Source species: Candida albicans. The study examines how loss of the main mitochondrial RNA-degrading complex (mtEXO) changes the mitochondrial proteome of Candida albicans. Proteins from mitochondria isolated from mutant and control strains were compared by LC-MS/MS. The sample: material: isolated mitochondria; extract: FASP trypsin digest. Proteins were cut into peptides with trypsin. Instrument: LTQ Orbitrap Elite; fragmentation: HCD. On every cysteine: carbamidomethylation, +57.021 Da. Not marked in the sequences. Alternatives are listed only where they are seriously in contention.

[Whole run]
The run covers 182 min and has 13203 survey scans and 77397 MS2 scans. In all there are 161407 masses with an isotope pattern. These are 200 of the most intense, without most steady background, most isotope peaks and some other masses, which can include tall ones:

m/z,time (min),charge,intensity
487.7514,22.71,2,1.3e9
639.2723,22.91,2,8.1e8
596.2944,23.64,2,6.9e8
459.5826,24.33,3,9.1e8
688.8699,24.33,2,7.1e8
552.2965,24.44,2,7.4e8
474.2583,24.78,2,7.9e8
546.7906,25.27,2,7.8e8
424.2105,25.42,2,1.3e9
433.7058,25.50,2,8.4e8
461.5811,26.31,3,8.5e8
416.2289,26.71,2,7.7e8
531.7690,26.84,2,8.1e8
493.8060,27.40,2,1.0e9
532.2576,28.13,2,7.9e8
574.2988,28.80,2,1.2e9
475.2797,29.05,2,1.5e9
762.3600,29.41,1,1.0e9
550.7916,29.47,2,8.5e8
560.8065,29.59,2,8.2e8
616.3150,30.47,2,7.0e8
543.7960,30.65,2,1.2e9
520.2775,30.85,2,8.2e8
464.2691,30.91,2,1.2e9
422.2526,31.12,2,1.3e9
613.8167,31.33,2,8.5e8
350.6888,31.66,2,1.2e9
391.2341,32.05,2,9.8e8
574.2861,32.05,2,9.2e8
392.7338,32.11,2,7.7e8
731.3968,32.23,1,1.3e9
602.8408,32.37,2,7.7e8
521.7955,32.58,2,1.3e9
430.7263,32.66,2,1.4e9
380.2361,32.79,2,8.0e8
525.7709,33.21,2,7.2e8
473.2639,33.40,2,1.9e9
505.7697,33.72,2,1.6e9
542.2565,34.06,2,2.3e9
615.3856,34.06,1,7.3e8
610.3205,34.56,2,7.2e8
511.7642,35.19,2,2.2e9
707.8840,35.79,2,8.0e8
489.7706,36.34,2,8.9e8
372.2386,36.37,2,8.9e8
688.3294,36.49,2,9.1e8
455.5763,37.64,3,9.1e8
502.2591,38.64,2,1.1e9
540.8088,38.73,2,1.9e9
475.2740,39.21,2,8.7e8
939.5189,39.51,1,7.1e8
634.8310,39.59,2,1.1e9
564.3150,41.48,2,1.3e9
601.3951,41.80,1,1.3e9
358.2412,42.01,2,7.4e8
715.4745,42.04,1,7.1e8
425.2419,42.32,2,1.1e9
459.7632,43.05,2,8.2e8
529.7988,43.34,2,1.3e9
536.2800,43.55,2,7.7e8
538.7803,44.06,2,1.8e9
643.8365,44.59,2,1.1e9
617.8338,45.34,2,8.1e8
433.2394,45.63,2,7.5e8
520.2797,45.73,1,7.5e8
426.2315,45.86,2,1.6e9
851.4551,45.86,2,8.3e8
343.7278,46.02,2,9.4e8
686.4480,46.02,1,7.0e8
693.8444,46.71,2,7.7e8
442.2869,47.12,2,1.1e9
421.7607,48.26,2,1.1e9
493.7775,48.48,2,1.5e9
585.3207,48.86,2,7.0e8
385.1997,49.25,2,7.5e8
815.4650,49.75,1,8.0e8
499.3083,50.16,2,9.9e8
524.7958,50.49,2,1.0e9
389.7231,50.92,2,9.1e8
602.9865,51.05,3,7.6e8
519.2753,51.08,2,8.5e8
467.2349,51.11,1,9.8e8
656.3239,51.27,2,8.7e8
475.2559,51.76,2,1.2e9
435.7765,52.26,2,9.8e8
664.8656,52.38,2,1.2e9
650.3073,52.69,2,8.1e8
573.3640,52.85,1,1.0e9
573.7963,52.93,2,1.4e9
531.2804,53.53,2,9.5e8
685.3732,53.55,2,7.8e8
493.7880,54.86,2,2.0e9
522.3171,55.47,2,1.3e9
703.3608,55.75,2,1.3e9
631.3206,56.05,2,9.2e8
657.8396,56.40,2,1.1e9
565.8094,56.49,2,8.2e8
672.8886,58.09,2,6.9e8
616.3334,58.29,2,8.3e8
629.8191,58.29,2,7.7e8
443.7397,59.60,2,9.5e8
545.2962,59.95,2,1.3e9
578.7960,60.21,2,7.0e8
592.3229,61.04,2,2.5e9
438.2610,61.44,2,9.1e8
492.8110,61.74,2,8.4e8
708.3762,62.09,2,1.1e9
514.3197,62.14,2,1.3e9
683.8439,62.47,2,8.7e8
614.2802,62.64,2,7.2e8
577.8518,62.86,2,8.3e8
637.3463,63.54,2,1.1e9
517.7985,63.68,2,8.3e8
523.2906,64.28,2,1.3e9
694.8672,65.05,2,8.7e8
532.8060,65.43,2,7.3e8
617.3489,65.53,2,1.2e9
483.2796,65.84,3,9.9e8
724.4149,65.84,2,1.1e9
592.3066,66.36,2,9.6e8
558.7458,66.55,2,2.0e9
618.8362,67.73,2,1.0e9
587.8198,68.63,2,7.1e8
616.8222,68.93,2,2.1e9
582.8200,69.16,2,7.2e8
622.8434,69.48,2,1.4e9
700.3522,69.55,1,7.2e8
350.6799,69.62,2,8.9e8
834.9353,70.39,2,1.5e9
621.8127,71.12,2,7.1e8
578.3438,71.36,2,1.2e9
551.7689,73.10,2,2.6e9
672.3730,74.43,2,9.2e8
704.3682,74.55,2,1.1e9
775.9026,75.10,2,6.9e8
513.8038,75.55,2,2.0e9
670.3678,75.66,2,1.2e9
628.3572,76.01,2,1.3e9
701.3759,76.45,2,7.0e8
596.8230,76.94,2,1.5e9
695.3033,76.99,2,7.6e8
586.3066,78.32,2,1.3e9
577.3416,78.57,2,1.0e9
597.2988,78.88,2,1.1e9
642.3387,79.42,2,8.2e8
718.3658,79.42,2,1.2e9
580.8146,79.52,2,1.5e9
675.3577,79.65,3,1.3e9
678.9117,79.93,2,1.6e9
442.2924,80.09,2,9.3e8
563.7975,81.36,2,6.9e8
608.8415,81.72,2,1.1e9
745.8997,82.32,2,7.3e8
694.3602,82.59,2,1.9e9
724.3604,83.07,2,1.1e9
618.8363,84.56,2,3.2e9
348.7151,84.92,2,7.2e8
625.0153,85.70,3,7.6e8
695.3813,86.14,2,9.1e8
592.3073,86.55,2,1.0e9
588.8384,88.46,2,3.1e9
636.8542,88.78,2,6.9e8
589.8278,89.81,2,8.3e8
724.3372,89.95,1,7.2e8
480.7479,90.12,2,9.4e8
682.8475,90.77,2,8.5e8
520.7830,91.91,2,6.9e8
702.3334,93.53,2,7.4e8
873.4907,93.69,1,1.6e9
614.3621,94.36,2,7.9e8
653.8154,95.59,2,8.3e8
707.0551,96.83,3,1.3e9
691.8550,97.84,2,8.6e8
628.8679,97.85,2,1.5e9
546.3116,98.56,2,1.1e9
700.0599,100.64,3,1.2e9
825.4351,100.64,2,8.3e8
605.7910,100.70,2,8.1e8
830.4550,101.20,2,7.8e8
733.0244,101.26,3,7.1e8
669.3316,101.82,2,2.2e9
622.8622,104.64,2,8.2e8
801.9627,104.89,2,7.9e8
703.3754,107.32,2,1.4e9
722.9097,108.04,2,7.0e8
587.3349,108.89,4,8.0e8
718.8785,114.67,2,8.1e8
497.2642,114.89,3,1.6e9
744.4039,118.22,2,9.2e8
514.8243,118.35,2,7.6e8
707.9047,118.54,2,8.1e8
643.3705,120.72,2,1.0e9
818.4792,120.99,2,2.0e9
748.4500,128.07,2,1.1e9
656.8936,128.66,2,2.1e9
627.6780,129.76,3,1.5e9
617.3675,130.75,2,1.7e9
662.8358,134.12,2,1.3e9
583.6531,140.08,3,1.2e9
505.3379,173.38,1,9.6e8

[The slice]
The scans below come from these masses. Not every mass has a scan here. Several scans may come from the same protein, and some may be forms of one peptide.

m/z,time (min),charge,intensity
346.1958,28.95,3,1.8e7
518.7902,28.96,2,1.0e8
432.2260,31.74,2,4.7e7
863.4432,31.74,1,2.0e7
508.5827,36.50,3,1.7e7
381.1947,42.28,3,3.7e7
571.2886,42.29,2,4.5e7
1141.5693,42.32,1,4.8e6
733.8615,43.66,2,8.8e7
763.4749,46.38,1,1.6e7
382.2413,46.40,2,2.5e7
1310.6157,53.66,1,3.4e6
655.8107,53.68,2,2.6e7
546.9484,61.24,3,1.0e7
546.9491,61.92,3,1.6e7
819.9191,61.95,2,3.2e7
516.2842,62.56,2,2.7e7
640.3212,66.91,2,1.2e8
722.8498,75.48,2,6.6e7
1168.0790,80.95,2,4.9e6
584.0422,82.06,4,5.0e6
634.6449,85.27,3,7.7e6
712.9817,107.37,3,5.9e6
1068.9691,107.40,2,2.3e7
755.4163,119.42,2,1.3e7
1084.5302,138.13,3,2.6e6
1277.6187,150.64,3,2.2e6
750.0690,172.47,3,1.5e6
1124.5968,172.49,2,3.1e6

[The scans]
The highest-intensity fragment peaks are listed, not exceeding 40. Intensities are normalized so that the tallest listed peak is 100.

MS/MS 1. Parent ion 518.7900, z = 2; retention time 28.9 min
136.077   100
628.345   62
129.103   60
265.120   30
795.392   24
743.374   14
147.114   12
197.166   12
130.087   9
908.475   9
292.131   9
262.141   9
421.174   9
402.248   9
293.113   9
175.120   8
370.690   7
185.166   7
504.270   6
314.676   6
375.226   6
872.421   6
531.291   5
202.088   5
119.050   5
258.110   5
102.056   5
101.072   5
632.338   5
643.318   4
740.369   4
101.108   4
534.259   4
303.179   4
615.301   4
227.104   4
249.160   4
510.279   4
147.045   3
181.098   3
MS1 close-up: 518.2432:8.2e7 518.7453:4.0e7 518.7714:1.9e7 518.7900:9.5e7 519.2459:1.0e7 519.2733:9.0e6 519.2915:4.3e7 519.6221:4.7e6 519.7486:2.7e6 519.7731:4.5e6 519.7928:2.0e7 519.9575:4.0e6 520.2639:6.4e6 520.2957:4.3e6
Fragment annotation: y1 147.114; y2 262.141; y3 375.226; y4 504.270; y6 795.392; y7 908.475; y1-18 129.103; y1-17 130.087; y5-17 615.301; a1 101.108; p-17^2 510.279; internal YQE 421.174; internal IYQE 534.259; Imm-Q 101.072; Imm-E 102.056; Imm-Y 136.077
Interpretation: KIYQELDK
Match probability: 0.99
Likely co-fragmented peptide: YEDPEVQR (2+), giving y1 175.120; b2 293.113; y2 303.179; y3 402.248; y4 531.291; y5 628.345; y6 743.374; y7 872.421

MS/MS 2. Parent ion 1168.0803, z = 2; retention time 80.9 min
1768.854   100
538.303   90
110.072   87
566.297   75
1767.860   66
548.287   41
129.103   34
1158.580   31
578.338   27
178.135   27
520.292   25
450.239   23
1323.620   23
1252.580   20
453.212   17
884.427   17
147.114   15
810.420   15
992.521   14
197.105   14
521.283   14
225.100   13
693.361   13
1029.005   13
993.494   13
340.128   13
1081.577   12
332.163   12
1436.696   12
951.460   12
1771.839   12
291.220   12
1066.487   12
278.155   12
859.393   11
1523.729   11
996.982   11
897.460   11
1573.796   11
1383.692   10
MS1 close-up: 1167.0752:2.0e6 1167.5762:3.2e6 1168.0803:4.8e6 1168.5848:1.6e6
Fragment annotation: y1 147.114; y2 278.155; y4 450.239; y5 578.338; y6 693.361; y8 951.460; y9 1066.487; y11 1252.580; y12 1323.620; y13 1436.696; y14 1523.729; y16 1767.860; y16^2 884.427; b5 566.297; b7 810.420; b8 897.460; b10 1081.577; y1-18 129.103; y3-17 332.163; b5-18 548.287; b9-18 992.521; a5 538.303; internal SH-28 197.105; internal SH 225.100; internal DSH 340.128; internal LDSH 453.212; Imm-H 110.072; y16 M+1 1768.854
Interpretation: ILDSHPFSIASVDEEDKTAMK selected as M+2
Match probability: 0.99

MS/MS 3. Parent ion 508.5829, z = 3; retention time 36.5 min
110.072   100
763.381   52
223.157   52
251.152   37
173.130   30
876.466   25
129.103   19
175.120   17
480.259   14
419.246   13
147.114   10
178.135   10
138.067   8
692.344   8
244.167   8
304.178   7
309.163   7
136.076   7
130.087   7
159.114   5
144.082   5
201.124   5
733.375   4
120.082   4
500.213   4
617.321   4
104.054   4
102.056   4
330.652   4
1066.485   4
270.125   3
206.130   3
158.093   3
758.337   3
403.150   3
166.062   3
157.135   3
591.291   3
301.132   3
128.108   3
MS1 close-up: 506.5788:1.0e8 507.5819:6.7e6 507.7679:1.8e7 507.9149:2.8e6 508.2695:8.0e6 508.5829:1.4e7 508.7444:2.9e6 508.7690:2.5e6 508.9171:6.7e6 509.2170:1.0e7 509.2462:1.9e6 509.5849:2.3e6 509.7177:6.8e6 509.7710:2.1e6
Fragment annotation: y1 147.114; y9 1066.485; b2 201.124; y1-18 129.103; y1-17 130.087; a2 173.130; a3 244.167; Imm-E 102.056; Imm-M 104.054
Interpretation: SIASVDEEDKTAMK
Match probability: 0.45

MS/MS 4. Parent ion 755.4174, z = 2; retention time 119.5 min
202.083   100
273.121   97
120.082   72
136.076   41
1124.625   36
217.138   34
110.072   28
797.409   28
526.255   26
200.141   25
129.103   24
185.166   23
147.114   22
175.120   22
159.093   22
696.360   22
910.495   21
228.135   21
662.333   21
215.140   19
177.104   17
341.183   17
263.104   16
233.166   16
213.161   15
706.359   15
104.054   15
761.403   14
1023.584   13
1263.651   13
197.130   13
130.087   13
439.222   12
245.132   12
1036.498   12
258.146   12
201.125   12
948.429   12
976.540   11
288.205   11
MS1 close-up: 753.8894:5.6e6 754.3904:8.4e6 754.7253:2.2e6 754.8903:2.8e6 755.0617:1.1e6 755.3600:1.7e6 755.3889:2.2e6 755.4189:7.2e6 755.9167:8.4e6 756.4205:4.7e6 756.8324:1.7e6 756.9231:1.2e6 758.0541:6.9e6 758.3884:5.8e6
Fragment annotation: y1 147.114; y3 439.222; y4 526.255; y6 696.360; y7 797.409; y8 910.495; y9 1023.584; y10 1124.625; b2 202.083; b3 273.121; y1-18 129.103; y1-17 130.087; y2-18 258.146; internal IT-18 197.130; internal IS 201.125; internal IT 215.140; Imm-Y 136.076
Interpretation: SNAITLLTGISYEK
Match probability: 0.99

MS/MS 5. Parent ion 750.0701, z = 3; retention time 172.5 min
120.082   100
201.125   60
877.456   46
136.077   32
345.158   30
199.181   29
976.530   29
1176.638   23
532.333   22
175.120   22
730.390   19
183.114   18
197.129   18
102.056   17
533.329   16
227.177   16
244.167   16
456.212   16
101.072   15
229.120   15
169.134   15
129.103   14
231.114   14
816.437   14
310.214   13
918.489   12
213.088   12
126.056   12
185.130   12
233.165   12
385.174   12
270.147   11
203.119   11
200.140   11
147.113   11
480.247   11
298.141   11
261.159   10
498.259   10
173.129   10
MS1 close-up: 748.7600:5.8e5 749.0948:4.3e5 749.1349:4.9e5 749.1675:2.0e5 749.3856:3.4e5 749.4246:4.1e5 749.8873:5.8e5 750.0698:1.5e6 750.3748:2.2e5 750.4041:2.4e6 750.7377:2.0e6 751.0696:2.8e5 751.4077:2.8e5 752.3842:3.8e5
Fragment annotation: y1 175.120; y6 730.390; y7 877.456; y8 976.530; y10 1176.638; b2 229.120; b3-18 298.141; b4-18 385.174; b5-18 498.259; a1 102.056; a2 201.125; Imm-Q 101.072; Imm-F 120.082
Interpretation: EVSSIVSELQSLVFNNDLVR
Match probability: 0.90

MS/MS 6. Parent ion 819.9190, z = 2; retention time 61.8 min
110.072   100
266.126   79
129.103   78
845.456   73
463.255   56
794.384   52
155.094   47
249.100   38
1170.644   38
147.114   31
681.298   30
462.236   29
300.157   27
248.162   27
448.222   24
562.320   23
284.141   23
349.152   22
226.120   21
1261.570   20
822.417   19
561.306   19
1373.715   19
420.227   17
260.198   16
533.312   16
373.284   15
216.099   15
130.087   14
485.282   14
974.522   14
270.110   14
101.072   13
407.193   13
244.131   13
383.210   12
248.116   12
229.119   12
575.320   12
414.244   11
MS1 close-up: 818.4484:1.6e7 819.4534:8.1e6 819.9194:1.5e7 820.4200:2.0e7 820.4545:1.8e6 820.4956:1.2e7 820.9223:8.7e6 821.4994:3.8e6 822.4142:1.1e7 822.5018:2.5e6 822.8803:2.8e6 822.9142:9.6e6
Fragment annotation: y1 147.114; y2 248.162; y4 463.255; y5 562.320; y7 845.456; y12 1373.715; b2 266.126; b6 681.298; b7 794.384; y1-18 129.103; y1-17 130.087; b2-18 248.116; b2-17 249.100; internal QS 216.099; internal PW 284.141; internal PWV 383.210; Imm-Q 101.072; Imm-H 110.072
Interpretation: HQSQAEIPWVSQTK
Match probability: 0.99

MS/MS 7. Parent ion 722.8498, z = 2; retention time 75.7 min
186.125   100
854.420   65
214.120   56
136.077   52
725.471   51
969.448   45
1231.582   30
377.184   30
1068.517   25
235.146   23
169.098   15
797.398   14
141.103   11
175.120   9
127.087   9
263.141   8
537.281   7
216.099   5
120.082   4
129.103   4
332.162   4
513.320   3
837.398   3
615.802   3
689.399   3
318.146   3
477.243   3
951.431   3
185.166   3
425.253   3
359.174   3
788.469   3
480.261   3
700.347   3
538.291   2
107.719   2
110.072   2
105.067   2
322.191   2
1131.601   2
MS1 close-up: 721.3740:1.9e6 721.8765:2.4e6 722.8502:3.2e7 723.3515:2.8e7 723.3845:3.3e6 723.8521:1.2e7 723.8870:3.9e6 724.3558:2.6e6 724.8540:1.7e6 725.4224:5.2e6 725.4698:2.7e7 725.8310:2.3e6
Fragment annotation: y1 175.120; y2 322.191; y4 480.261; y5 537.281; y6 700.347; y7 797.398; y8 854.420; y9 969.448; y10 1068.517; y11 1231.582; b2 214.120; b3 377.184; y8-17 837.398; y9-18 951.431; b3-18 359.174; a2 186.125; internal GGT 216.099; internal VY-28 235.146; internal VY 263.141; internal GPY 318.146; Imm-F 120.082; Imm-Y 136.077
Interpretation: NVYVDGPYGGTFR
Match probability: 0.99

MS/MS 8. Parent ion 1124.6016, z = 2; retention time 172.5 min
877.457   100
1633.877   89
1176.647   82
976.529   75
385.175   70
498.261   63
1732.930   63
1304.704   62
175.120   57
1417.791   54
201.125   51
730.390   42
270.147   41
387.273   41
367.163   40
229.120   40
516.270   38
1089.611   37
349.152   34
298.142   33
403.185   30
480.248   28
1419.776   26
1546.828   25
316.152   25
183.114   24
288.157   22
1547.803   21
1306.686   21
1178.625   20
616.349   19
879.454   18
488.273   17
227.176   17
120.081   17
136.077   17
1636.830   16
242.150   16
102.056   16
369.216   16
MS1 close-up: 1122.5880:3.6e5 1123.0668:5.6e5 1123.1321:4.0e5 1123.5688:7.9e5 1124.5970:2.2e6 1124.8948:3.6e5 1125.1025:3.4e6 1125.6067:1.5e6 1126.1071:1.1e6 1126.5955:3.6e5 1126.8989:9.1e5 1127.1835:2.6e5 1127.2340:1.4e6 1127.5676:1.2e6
The same neutral mass as scan 5, at another charge and at about the same time. Shared peaks include scan 5's b2, y1, y6, y7, y8 and y10.
Fragment annotation: y1 175.120; y3 387.273; y5 616.349; y6 730.390; y7 877.457; y8 976.529; y9 1089.611; y10 1176.647; y11 1304.704; y12 1417.791; y13 1546.828; y14 1633.877; y15 1732.930; b2 229.120; b3 316.152; b4 403.185; b5 516.270; b3-18 298.142; b4-18 385.175; b5-18 498.261; a1 102.056; a2 201.125; a3 288.157; a5 488.273; internal LQ 242.150; Imm-F 120.081
Interpretation: EVSSIVSELQSLVFNNDLVR
Match probability: 0.99

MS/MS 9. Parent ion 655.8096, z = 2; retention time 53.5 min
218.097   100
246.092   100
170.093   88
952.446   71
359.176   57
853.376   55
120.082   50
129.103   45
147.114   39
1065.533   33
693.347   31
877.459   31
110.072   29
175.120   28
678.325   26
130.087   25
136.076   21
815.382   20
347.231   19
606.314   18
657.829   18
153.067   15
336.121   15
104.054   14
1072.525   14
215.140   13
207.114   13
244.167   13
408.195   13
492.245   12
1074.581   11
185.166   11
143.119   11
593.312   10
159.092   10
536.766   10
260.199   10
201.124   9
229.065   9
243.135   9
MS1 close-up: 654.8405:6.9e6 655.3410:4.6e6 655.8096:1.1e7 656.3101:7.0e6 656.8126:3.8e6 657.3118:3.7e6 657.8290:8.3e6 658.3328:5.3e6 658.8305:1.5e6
Fragment annotation: y1 147.114; y2 260.199; y3 347.231; y6 606.314; y7 693.347; y8 853.376; y9 952.446; y10 1065.533; b2 246.092; b3 359.176; y1-18 129.103; y1-17 130.087; b2-17 229.065; a2 218.097; internal SL 201.124; Imm-M 104.054
Interpretation: NMIVCSGSDSLK
Match probability: 0.99

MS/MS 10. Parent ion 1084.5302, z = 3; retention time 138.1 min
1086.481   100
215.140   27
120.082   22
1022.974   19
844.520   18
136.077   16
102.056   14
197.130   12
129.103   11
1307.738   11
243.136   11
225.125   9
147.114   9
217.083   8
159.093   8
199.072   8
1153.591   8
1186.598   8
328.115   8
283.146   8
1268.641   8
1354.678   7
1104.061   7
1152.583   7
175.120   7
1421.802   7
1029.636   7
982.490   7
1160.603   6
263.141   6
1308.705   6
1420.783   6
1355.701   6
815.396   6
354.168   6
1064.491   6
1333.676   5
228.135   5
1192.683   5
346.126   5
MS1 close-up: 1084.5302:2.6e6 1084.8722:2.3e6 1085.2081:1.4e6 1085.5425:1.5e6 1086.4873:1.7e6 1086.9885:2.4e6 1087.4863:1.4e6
Fragment annotation: y1 147.114; y8 844.520; y10 1029.636; y11 1192.683; y12 1307.738; y13 1420.783; y19^2 1104.061; y20^2 1160.603; b2 243.136; y1-18 129.103; b2-18 225.125; b3-18 354.168; a1 102.056; a2 215.140; internal ESE-18 328.115; internal ESE 346.126; Imm-Y 136.077; Imm-W 159.093
Interpretation: EIESEETNLNEEDWLIDYGKPSVTSILK
Match probability: 0.90

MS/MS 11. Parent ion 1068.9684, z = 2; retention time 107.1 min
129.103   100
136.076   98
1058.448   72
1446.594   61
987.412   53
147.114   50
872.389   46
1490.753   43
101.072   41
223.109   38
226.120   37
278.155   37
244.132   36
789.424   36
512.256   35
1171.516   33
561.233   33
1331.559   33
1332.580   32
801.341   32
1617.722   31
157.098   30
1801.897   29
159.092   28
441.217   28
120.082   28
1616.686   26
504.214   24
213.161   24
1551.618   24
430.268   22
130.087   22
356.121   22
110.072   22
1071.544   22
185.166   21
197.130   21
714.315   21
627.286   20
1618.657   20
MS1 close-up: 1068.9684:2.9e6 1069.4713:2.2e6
Fragment annotation: y1 147.114; y2 278.155; y3 441.217; y4 512.256; y5 627.286; y6 714.315; y7 801.341; y8 872.389; y9 987.412; y10 1058.448; y11 1171.516; y12 1331.559; y13 1446.594; y15 1616.686; b2 157.098; b3 244.132; y1-17 130.087; b3-18 226.120; b5-17 504.214; b6-17 561.233; a2 129.103; Imm-Y 136.076
Interpretation: GVSYNGLDCLADASSDAYMK
Match probability: 0.99

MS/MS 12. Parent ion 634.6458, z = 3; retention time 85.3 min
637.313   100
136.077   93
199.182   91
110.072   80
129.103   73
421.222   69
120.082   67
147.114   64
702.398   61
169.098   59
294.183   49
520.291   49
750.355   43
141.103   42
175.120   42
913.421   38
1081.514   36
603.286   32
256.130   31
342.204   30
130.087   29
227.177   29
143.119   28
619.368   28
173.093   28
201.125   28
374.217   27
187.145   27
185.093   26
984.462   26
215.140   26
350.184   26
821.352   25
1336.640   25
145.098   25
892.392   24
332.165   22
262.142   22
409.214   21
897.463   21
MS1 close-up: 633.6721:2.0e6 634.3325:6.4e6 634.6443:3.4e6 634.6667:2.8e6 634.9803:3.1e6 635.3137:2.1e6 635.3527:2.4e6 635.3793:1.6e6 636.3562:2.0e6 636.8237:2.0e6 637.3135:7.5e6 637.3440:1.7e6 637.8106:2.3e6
Fragment annotation: y1 147.114; y2 262.142; y7 821.352; y8 892.392; y12 1336.640; b2 227.177; b3 342.204; b8 897.463; y1-18 129.103; y1-17 130.087; a2 199.182; internal PFS 332.165; Imm-H 110.072; Imm-F 120.082
Interpretation: ILDSHPFSIASVDEEDK
Match probability: 0.99

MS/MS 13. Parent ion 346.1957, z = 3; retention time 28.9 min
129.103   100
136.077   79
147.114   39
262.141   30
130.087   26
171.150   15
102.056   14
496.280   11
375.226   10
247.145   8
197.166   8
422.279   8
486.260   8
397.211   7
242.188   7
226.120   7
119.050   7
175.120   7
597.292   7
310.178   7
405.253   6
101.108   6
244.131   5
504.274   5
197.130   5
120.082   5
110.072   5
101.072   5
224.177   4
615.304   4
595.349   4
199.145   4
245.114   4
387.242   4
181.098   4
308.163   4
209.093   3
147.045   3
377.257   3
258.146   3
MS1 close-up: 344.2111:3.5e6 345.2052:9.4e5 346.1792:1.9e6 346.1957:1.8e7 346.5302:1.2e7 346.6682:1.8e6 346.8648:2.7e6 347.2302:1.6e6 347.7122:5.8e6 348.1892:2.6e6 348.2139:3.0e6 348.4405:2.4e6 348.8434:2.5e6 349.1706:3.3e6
Same neutral mass as scan 1, in a different charge state and at about the same time. Recurring here: scan 1's y1, y2, y3 and y4.
Fragment annotation: y1 147.114; y2 262.141; y3 375.226; y4 504.274; b2 242.188; b3 405.253; y1-18 129.103; y1-17 130.087; y2-18 244.131; y2-17 245.114; y4-18 486.260; y5-17 615.304; b2-18 224.177; b3-18 387.242; a1 101.108; a3 377.257; Imm-Q 101.072; Imm-E 102.056; Imm-Y 136.077
Interpretation: KIYQELDK
Match probability: 0.99

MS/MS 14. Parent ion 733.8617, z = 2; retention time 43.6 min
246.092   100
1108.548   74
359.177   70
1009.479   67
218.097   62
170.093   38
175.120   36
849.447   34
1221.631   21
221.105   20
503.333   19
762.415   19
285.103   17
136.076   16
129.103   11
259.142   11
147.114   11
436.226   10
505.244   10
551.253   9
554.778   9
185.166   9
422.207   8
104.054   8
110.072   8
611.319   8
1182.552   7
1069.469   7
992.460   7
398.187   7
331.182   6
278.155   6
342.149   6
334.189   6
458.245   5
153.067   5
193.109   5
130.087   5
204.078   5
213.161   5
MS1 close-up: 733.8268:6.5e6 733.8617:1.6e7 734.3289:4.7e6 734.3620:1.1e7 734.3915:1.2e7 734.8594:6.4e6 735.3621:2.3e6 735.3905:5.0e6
Relative to scan 9, the neutral mass is about 156.10 Da heavier. Shared peaks include that scan's b2 and b3. Shifted by that mass: that scan's y3 to 503.333 (y4 here), y6 to 762.415 (y7 here), y7 to 849.447 (y8 here), y8 to 1009.479 (y9 here), y9 to 1108.548 (y10 here).
Fragment annotation: y1 175.120; y4 503.333; y7 762.415; y8 849.447; y9 1009.479; y9^2 505.244; y10 1108.548; y10^2 554.778; y11 1221.631; y11^2 611.319; b2 246.092; b3 359.177; b4 458.245; y9-17 992.460; b3-17 342.149; a2 218.097; a3 331.182; internal IV-28 185.166; internal IV 213.161; Imm-M 104.054
Interpretation: NMIVCSGSDSLKR
Match probability: 0.99

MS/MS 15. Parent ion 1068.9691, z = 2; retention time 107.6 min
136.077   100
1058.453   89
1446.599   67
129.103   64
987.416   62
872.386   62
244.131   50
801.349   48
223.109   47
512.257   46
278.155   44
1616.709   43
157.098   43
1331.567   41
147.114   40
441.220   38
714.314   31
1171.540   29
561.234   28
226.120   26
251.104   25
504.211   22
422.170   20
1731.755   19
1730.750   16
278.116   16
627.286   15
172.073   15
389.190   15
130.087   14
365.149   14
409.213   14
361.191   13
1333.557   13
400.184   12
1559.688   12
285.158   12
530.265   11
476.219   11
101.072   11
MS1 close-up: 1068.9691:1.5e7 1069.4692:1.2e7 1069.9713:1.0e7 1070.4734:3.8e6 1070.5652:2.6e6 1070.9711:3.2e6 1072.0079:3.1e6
Same precursor as scan 11. The peaks in common include that scan's y7, y8, y9, y10, y11, y12, y13 and y15.
Fragment annotation: y1 147.114; y2 278.155; y3 441.220; y4 512.257; y5 627.286; y6 714.314; y7 801.349; y8 872.386; y9 987.416; y10 1058.453; y11 1171.540; y12 1331.567; y13 1446.599; y14 1559.688; y15 1616.709; y16 1730.750; b2 157.098; b3 244.131; y1-17 130.087; b3-18 226.120; b5-17 504.211; b6-17 561.234; a2 129.103; internal NG 172.073; internal SY-28 223.109; internal SY 251.104; internal YN 278.116; internal NGL 285.158; internal SYN 365.149; internal NGLD 400.184; internal SYNG 422.170; Imm-Y 136.077; y16 M+1 1731.755
Interpretation: GVSYNGLDCLADASSDAYMK
Match probability: 0.99

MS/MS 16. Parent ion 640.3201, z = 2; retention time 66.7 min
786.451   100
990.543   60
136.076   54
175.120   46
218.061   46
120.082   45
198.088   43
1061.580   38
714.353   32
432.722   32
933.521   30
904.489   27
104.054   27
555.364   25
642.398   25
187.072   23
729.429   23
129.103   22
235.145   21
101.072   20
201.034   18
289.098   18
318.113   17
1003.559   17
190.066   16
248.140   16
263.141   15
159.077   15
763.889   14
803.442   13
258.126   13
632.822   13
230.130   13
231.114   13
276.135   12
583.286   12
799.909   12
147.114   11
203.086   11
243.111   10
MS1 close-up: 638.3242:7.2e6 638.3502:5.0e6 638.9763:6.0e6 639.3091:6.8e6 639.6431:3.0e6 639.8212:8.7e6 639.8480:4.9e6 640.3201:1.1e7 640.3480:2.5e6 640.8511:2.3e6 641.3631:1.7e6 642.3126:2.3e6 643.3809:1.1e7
Fragment annotation: y1 175.120; y5 555.364; y6 642.398; y7 729.429; y8 786.451; y9 933.521; y10 990.543; y11 1061.580; b2 218.061; b3 289.098; a2 190.066; internal AGF 276.135; Imm-F 120.082
Interpretation: GCAGFGSSPLAVR selected as M+1
Match probability: 0.99

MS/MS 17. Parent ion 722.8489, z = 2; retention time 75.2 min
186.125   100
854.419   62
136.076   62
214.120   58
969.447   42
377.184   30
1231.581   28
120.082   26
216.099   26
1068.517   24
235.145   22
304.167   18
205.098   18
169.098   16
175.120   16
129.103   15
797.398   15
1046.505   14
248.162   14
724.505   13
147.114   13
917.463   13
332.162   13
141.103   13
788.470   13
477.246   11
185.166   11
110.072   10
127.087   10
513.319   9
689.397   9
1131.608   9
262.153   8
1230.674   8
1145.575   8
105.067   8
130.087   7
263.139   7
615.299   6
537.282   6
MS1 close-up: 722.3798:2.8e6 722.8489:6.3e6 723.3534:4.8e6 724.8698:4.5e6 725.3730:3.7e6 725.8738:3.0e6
Same precursor as scan 7. Recurring here: scan 7's b3, y1, y5, y7, y8, y9, y10 and y11.
Fragment annotation: y1 175.120; y5 537.282; y7 797.398; y8 854.419; y9 969.447; y10 1068.517; y11 1231.581; b2 214.120; b3 377.184; a2 186.125; internal GGT 216.099; internal VY-28 235.145; internal VY 263.139; Imm-F 120.082; Imm-Y 136.076
Interpretation: NVYVDGPYGGTFR
Match probability: 0.99

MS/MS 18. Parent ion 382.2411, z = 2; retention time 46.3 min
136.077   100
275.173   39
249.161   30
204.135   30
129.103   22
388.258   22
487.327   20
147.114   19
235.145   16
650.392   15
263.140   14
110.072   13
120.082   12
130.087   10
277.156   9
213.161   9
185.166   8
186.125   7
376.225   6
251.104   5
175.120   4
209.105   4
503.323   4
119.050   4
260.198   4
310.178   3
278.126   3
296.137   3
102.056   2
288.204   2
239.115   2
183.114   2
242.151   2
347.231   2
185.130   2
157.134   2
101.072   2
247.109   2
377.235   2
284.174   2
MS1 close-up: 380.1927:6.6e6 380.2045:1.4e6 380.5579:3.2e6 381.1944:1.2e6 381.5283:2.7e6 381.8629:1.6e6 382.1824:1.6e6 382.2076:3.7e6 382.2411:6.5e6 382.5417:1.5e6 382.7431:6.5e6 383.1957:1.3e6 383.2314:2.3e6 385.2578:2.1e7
Fragment annotation: y1 147.114; y2 204.135; y3 275.173; y4 388.258; y5 487.327; y6 650.392; b2 277.156; b3 376.225; y1-18 129.103; y1-17 130.087; y2-18 186.125; a2 249.161; internal LA-28 157.134; internal LA 185.130; internal VL-28 185.166; internal VL 213.161; internal YV-28 235.145; internal LAG 242.151; internal YV 263.140; Imm-Y 136.077
Interpretation: IYVLAGK
Match probability: 0.99

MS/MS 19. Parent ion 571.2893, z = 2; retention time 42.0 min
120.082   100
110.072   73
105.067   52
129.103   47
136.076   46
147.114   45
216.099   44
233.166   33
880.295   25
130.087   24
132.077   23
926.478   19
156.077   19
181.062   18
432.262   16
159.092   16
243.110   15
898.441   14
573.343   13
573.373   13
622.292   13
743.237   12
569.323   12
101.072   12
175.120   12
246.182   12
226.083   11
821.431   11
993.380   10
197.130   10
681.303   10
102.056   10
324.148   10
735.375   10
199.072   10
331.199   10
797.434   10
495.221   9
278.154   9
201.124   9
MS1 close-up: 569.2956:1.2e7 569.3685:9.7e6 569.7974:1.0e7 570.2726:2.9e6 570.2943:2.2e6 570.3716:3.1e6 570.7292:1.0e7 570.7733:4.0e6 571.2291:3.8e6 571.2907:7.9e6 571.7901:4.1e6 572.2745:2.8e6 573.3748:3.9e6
Fragment annotation: y1 147.114; y2 246.182; y3 432.262; y4 569.323; y6 797.434; y7 926.478; b2 216.099; y1-18 129.103; y1-17 130.087; b2-17 199.072; internal EDIH 495.221; Imm-Q 101.072; Imm-E 102.056; Imm-H 110.072; Imm-W 159.092
Interpretation: SQEDIHWVK
Match probability: 0.99

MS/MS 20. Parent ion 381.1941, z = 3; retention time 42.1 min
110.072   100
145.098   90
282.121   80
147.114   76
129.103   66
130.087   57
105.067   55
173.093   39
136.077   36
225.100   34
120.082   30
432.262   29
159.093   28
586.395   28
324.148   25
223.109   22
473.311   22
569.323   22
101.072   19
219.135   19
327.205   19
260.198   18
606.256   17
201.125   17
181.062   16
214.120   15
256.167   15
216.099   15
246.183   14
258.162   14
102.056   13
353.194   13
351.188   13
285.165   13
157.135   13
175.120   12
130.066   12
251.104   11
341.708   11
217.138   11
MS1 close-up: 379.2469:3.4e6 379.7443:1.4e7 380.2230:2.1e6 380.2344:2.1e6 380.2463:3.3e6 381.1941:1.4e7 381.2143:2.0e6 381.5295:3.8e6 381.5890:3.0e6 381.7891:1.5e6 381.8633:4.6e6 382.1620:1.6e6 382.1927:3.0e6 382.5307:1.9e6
Same neutral mass as scan 19, at another charge and at about the same time. Recurring here: that scan's b2, y1, y2, y3 and y4.
Fragment annotation: y1 147.114; y2 246.183; y3 432.262; y4 569.323; y4^2 285.165; y5^2 341.708; b2 216.099; y1-18 129.103; y1-17 130.087; Imm-Q 101.072; Imm-E 102.056; Imm-H 110.072; Imm-W 159.093
Interpretation: SQEDIHWVK
Match probability: 0.99

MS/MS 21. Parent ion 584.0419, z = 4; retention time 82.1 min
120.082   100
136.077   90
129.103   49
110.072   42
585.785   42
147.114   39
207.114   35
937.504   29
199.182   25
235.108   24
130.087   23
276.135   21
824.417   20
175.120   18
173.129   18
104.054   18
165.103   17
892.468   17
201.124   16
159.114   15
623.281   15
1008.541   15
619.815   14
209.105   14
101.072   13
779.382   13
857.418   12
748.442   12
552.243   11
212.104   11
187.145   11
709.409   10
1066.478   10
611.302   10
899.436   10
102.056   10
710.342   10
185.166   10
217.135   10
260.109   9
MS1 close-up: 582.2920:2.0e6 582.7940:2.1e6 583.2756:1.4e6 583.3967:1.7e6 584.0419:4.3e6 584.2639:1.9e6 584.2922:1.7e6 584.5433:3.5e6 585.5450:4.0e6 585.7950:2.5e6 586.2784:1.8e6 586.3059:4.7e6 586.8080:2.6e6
Fragment annotation: y1 147.114; y9 1066.478; y1-18 129.103; y1-17 130.087; y13-17^2 710.342; a2 199.182; Imm-E 102.056; Imm-M 104.054; Imm-H 110.072; Imm-F 120.082
Interpretation: ILDSHPFSIASVDEEDKTAMK
Match probability: 0.60

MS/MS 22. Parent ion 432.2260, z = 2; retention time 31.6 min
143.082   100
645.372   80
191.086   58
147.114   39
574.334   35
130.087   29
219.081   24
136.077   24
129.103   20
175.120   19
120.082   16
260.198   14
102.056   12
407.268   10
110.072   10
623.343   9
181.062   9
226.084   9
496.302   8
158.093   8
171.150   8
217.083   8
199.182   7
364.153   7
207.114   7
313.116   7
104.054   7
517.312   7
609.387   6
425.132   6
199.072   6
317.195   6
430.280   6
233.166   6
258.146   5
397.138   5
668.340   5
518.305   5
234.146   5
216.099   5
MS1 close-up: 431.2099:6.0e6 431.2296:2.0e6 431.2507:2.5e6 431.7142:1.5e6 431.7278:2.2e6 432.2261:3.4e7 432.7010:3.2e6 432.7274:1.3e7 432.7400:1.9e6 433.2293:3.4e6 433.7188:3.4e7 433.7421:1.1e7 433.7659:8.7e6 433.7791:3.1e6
Fragment annotation: y1 175.120; y3 317.195; y4 430.280; y5 517.312; y6 574.334; y7 645.372; b2 219.081; y1-17 158.093; a2 191.086; internal AGS 216.099; internal GSL 258.146; Imm-M 104.054
Interpretation: SMAGSLAAR
Match probability: 0.99

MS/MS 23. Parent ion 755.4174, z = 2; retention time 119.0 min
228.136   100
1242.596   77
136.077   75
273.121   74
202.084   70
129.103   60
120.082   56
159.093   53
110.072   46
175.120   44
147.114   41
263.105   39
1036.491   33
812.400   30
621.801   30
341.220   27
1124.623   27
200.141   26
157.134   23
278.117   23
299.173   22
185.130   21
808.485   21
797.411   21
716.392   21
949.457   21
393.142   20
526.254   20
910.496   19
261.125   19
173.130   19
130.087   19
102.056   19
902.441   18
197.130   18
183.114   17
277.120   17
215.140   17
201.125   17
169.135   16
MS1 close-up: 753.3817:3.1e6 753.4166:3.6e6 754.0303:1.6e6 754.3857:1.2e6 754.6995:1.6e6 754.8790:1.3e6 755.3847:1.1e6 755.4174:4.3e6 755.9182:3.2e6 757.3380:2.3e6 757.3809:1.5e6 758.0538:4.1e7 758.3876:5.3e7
Same precursor as scan 4. Shared peaks include that scan's b2, b3, y1, y4, y7, y8 and y10.
Fragment annotation: y1 147.114; y4 526.254; y7 797.411; y8 910.496; y10 1124.623; b2 202.084; b3 273.121; y1-18 129.103; y1-17 130.087; internal NAI 299.173; Imm-E 102.056; Imm-Y 136.077
Interpretation: SNAITLLTGISYEK
Match probability: 0.99

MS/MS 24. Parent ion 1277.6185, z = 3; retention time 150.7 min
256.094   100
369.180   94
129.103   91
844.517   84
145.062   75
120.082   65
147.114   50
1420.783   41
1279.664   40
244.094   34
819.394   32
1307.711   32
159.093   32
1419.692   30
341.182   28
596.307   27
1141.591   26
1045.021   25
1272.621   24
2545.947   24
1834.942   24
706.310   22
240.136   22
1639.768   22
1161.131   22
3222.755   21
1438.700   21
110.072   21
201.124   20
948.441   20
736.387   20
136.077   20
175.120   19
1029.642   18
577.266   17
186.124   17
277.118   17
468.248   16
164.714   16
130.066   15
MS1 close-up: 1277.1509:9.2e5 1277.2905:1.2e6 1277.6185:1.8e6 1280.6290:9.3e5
Fragment annotation: y1 147.114; y8 844.517; y10 1029.642; y12 1307.711; b5 577.266; b6 706.310; b7 819.394; b8 948.441; y1-18 129.103; a2 145.062; Imm-F 120.082; Imm-Y 136.077; Imm-W 159.093
Interpretation: GDFEKEIESEETNLN[Deamidated]EEDWLIDYGKPSVTSILK selected as M+2
Match probability: 0.45
Not ruled out: GDFEKEIESEETN[Deamidated]LNEEDWLIDYGKPSVTSILK selected as M+2 (confidence 0.40); GDFEKEIESEETNLNEEDWLIDYGKPSVTSILK selected as M+3 (confidence 0.05)
The 1 Da shift has two readings: isotope or deamidation.

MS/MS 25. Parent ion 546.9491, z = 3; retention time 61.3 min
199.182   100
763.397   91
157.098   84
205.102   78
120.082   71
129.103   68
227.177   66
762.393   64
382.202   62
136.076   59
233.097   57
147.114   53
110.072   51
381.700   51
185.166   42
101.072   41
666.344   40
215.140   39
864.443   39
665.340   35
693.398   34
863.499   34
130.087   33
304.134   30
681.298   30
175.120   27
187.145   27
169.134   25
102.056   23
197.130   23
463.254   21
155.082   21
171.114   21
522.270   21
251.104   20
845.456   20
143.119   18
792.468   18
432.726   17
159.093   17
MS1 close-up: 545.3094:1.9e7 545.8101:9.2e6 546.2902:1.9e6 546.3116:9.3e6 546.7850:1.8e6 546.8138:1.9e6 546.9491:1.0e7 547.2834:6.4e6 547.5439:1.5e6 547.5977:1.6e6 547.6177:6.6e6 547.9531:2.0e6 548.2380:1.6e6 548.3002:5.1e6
Same neutral mass as scan 6, at another charge. Recurring here: that scan's b6, y1, y4 and y7.
Fragment annotation: y1 147.114; y4 463.254; y7 845.456; b6 681.298; y1-18 129.103; y1-17 130.087; Imm-Q 101.072; Imm-E 102.056; Imm-H 110.072; Imm-W 159.093
Interpretation: HQSQAEIPWVSQTK
Match probability: 0.90

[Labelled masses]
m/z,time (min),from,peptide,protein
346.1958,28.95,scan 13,KIYQELDK,ferric-chelate reductase (NADPH) (A0A1D8PQM2)
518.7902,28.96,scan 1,KIYQELDK,ferric-chelate reductase (NADPH) (A0A1D8PQM2)
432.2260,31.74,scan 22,SMAGSLAAR,ferric-chelate reductase (NADPH) (A0A1D8PQM2)
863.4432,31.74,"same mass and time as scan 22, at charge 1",SMAGSLAAR,ferric-chelate reductase (NADPH) (A0A1D8PQM2)
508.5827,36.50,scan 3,SIASVDEEDKTAMK (only a guess),"ferric-chelate reductase (NADPH) (A0A1D8PQM2), if the peptide is right"
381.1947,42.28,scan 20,SQEDIHWVK,ferric-chelate reductase (NADPH) (A0A1D8PQM2)
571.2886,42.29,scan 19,SQEDIHWVK,ferric-chelate reductase (NADPH) (A0A1D8PQM2)
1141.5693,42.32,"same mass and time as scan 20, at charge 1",SQEDIHWVK,ferric-chelate reductase (NADPH) (A0A1D8PQM2)
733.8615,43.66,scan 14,NMIVCSGSDSLKR,ferric-chelate reductase (NADPH) (A0A1D8PQM2)
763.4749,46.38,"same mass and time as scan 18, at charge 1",IYVLAGK,ferric-chelate reductase (NADPH) (A0A1D8PQM2)
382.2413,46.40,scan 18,IYVLAGK,ferric-chelate reductase (NADPH) (A0A1D8PQM2)
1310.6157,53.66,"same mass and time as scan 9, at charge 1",NMIVCSGSDSLK,ferric-chelate reductase (NADPH) (A0A1D8PQM2)
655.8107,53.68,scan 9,NMIVCSGSDSLK,ferric-chelate reductase (NADPH) (A0A1D8PQM2)
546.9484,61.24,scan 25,HQSQAEIPWVSQTK,ferric-chelate reductase (NADPH) (A0A1D8PQM2)
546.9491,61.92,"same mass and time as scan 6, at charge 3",HQSQAEIPWVSQTK,ferric-chelate reductase (NADPH) (A0A1D8PQM2)
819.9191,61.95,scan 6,HQSQAEIPWVSQTK,ferric-chelate reductase (NADPH) (A0A1D8PQM2)
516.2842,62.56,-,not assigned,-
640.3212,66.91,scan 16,GCAGFGSSPLAVR selected as M+1,ferric-chelate reductase (NADPH) (A0A1D8PQM2)
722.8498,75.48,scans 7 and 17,NVYVDGPYGGTFR,ferric-chelate reductase (NADPH) (A0A1D8PQM2)
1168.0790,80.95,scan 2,ILDSHPFSIASVDEEDKTAMK selected as M+2,ferric-chelate reductase (NADPH) (A0A1D8PQM2)
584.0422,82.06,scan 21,ILDSHPFSIASVDEEDKTAMK (uncertain),"ferric-chelate reductase (NADPH) (A0A1D8PQM2), if the peptide is right"
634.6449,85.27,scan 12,ILDSHPFSIASVDEEDK,ferric-chelate reductase (NADPH) (A0A1D8PQM2)
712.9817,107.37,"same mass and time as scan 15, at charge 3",GVSYNGLDCLADASSDAYMK,ferric-chelate reductase (NADPH) (A0A1D8PQM2)
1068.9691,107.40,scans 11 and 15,GVSYNGLDCLADASSDAYMK,ferric-chelate reductase (NADPH) (A0A1D8PQM2)
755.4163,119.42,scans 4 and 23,SNAITLLTGISYEK,ferric-chelate reductase (NADPH) (A0A1D8PQM2)
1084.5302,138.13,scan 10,EIESEETNLNEEDWLIDYGKPSVTSILK,ferric-chelate reductase (NADPH) (A0A1D8PQM2)
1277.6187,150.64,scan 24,GDFEKEIESEETNLN[Deamidated]EEDWLIDYGKPSVTSILK selected as M+2 (uncertain),ferric-chelate reductase (NADPH) (A0A1D8PQM2)
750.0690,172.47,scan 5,EVSSIVSELQSLVFNNDLVR,ferric-chelate reductase (NADPH) (A0A1D8PQM2)
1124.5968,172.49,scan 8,EVSSIVSELQSLVFNNDLVR,ferric-chelate reductase (NADPH) (A0A1D8PQM2)

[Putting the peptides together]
- Scans 1, 2, 4, 5, 6, 7, 8, 9, 10, 11, 12, 13, 14, 15, 16, 17, 18, 19, 20, 22, 23, 24 and 25: 16 peptides of ferric-chelate reductase (NADPH) (CAALFM_C700430WA, A0A1D8PQM2). These scans cover residues 5-24, 27-40, 137-149, 161-181, 356-376, 388-395, 402-414, 459-467 and 497-571 of its 586 residues. Scans 3 and 21 may belong here too.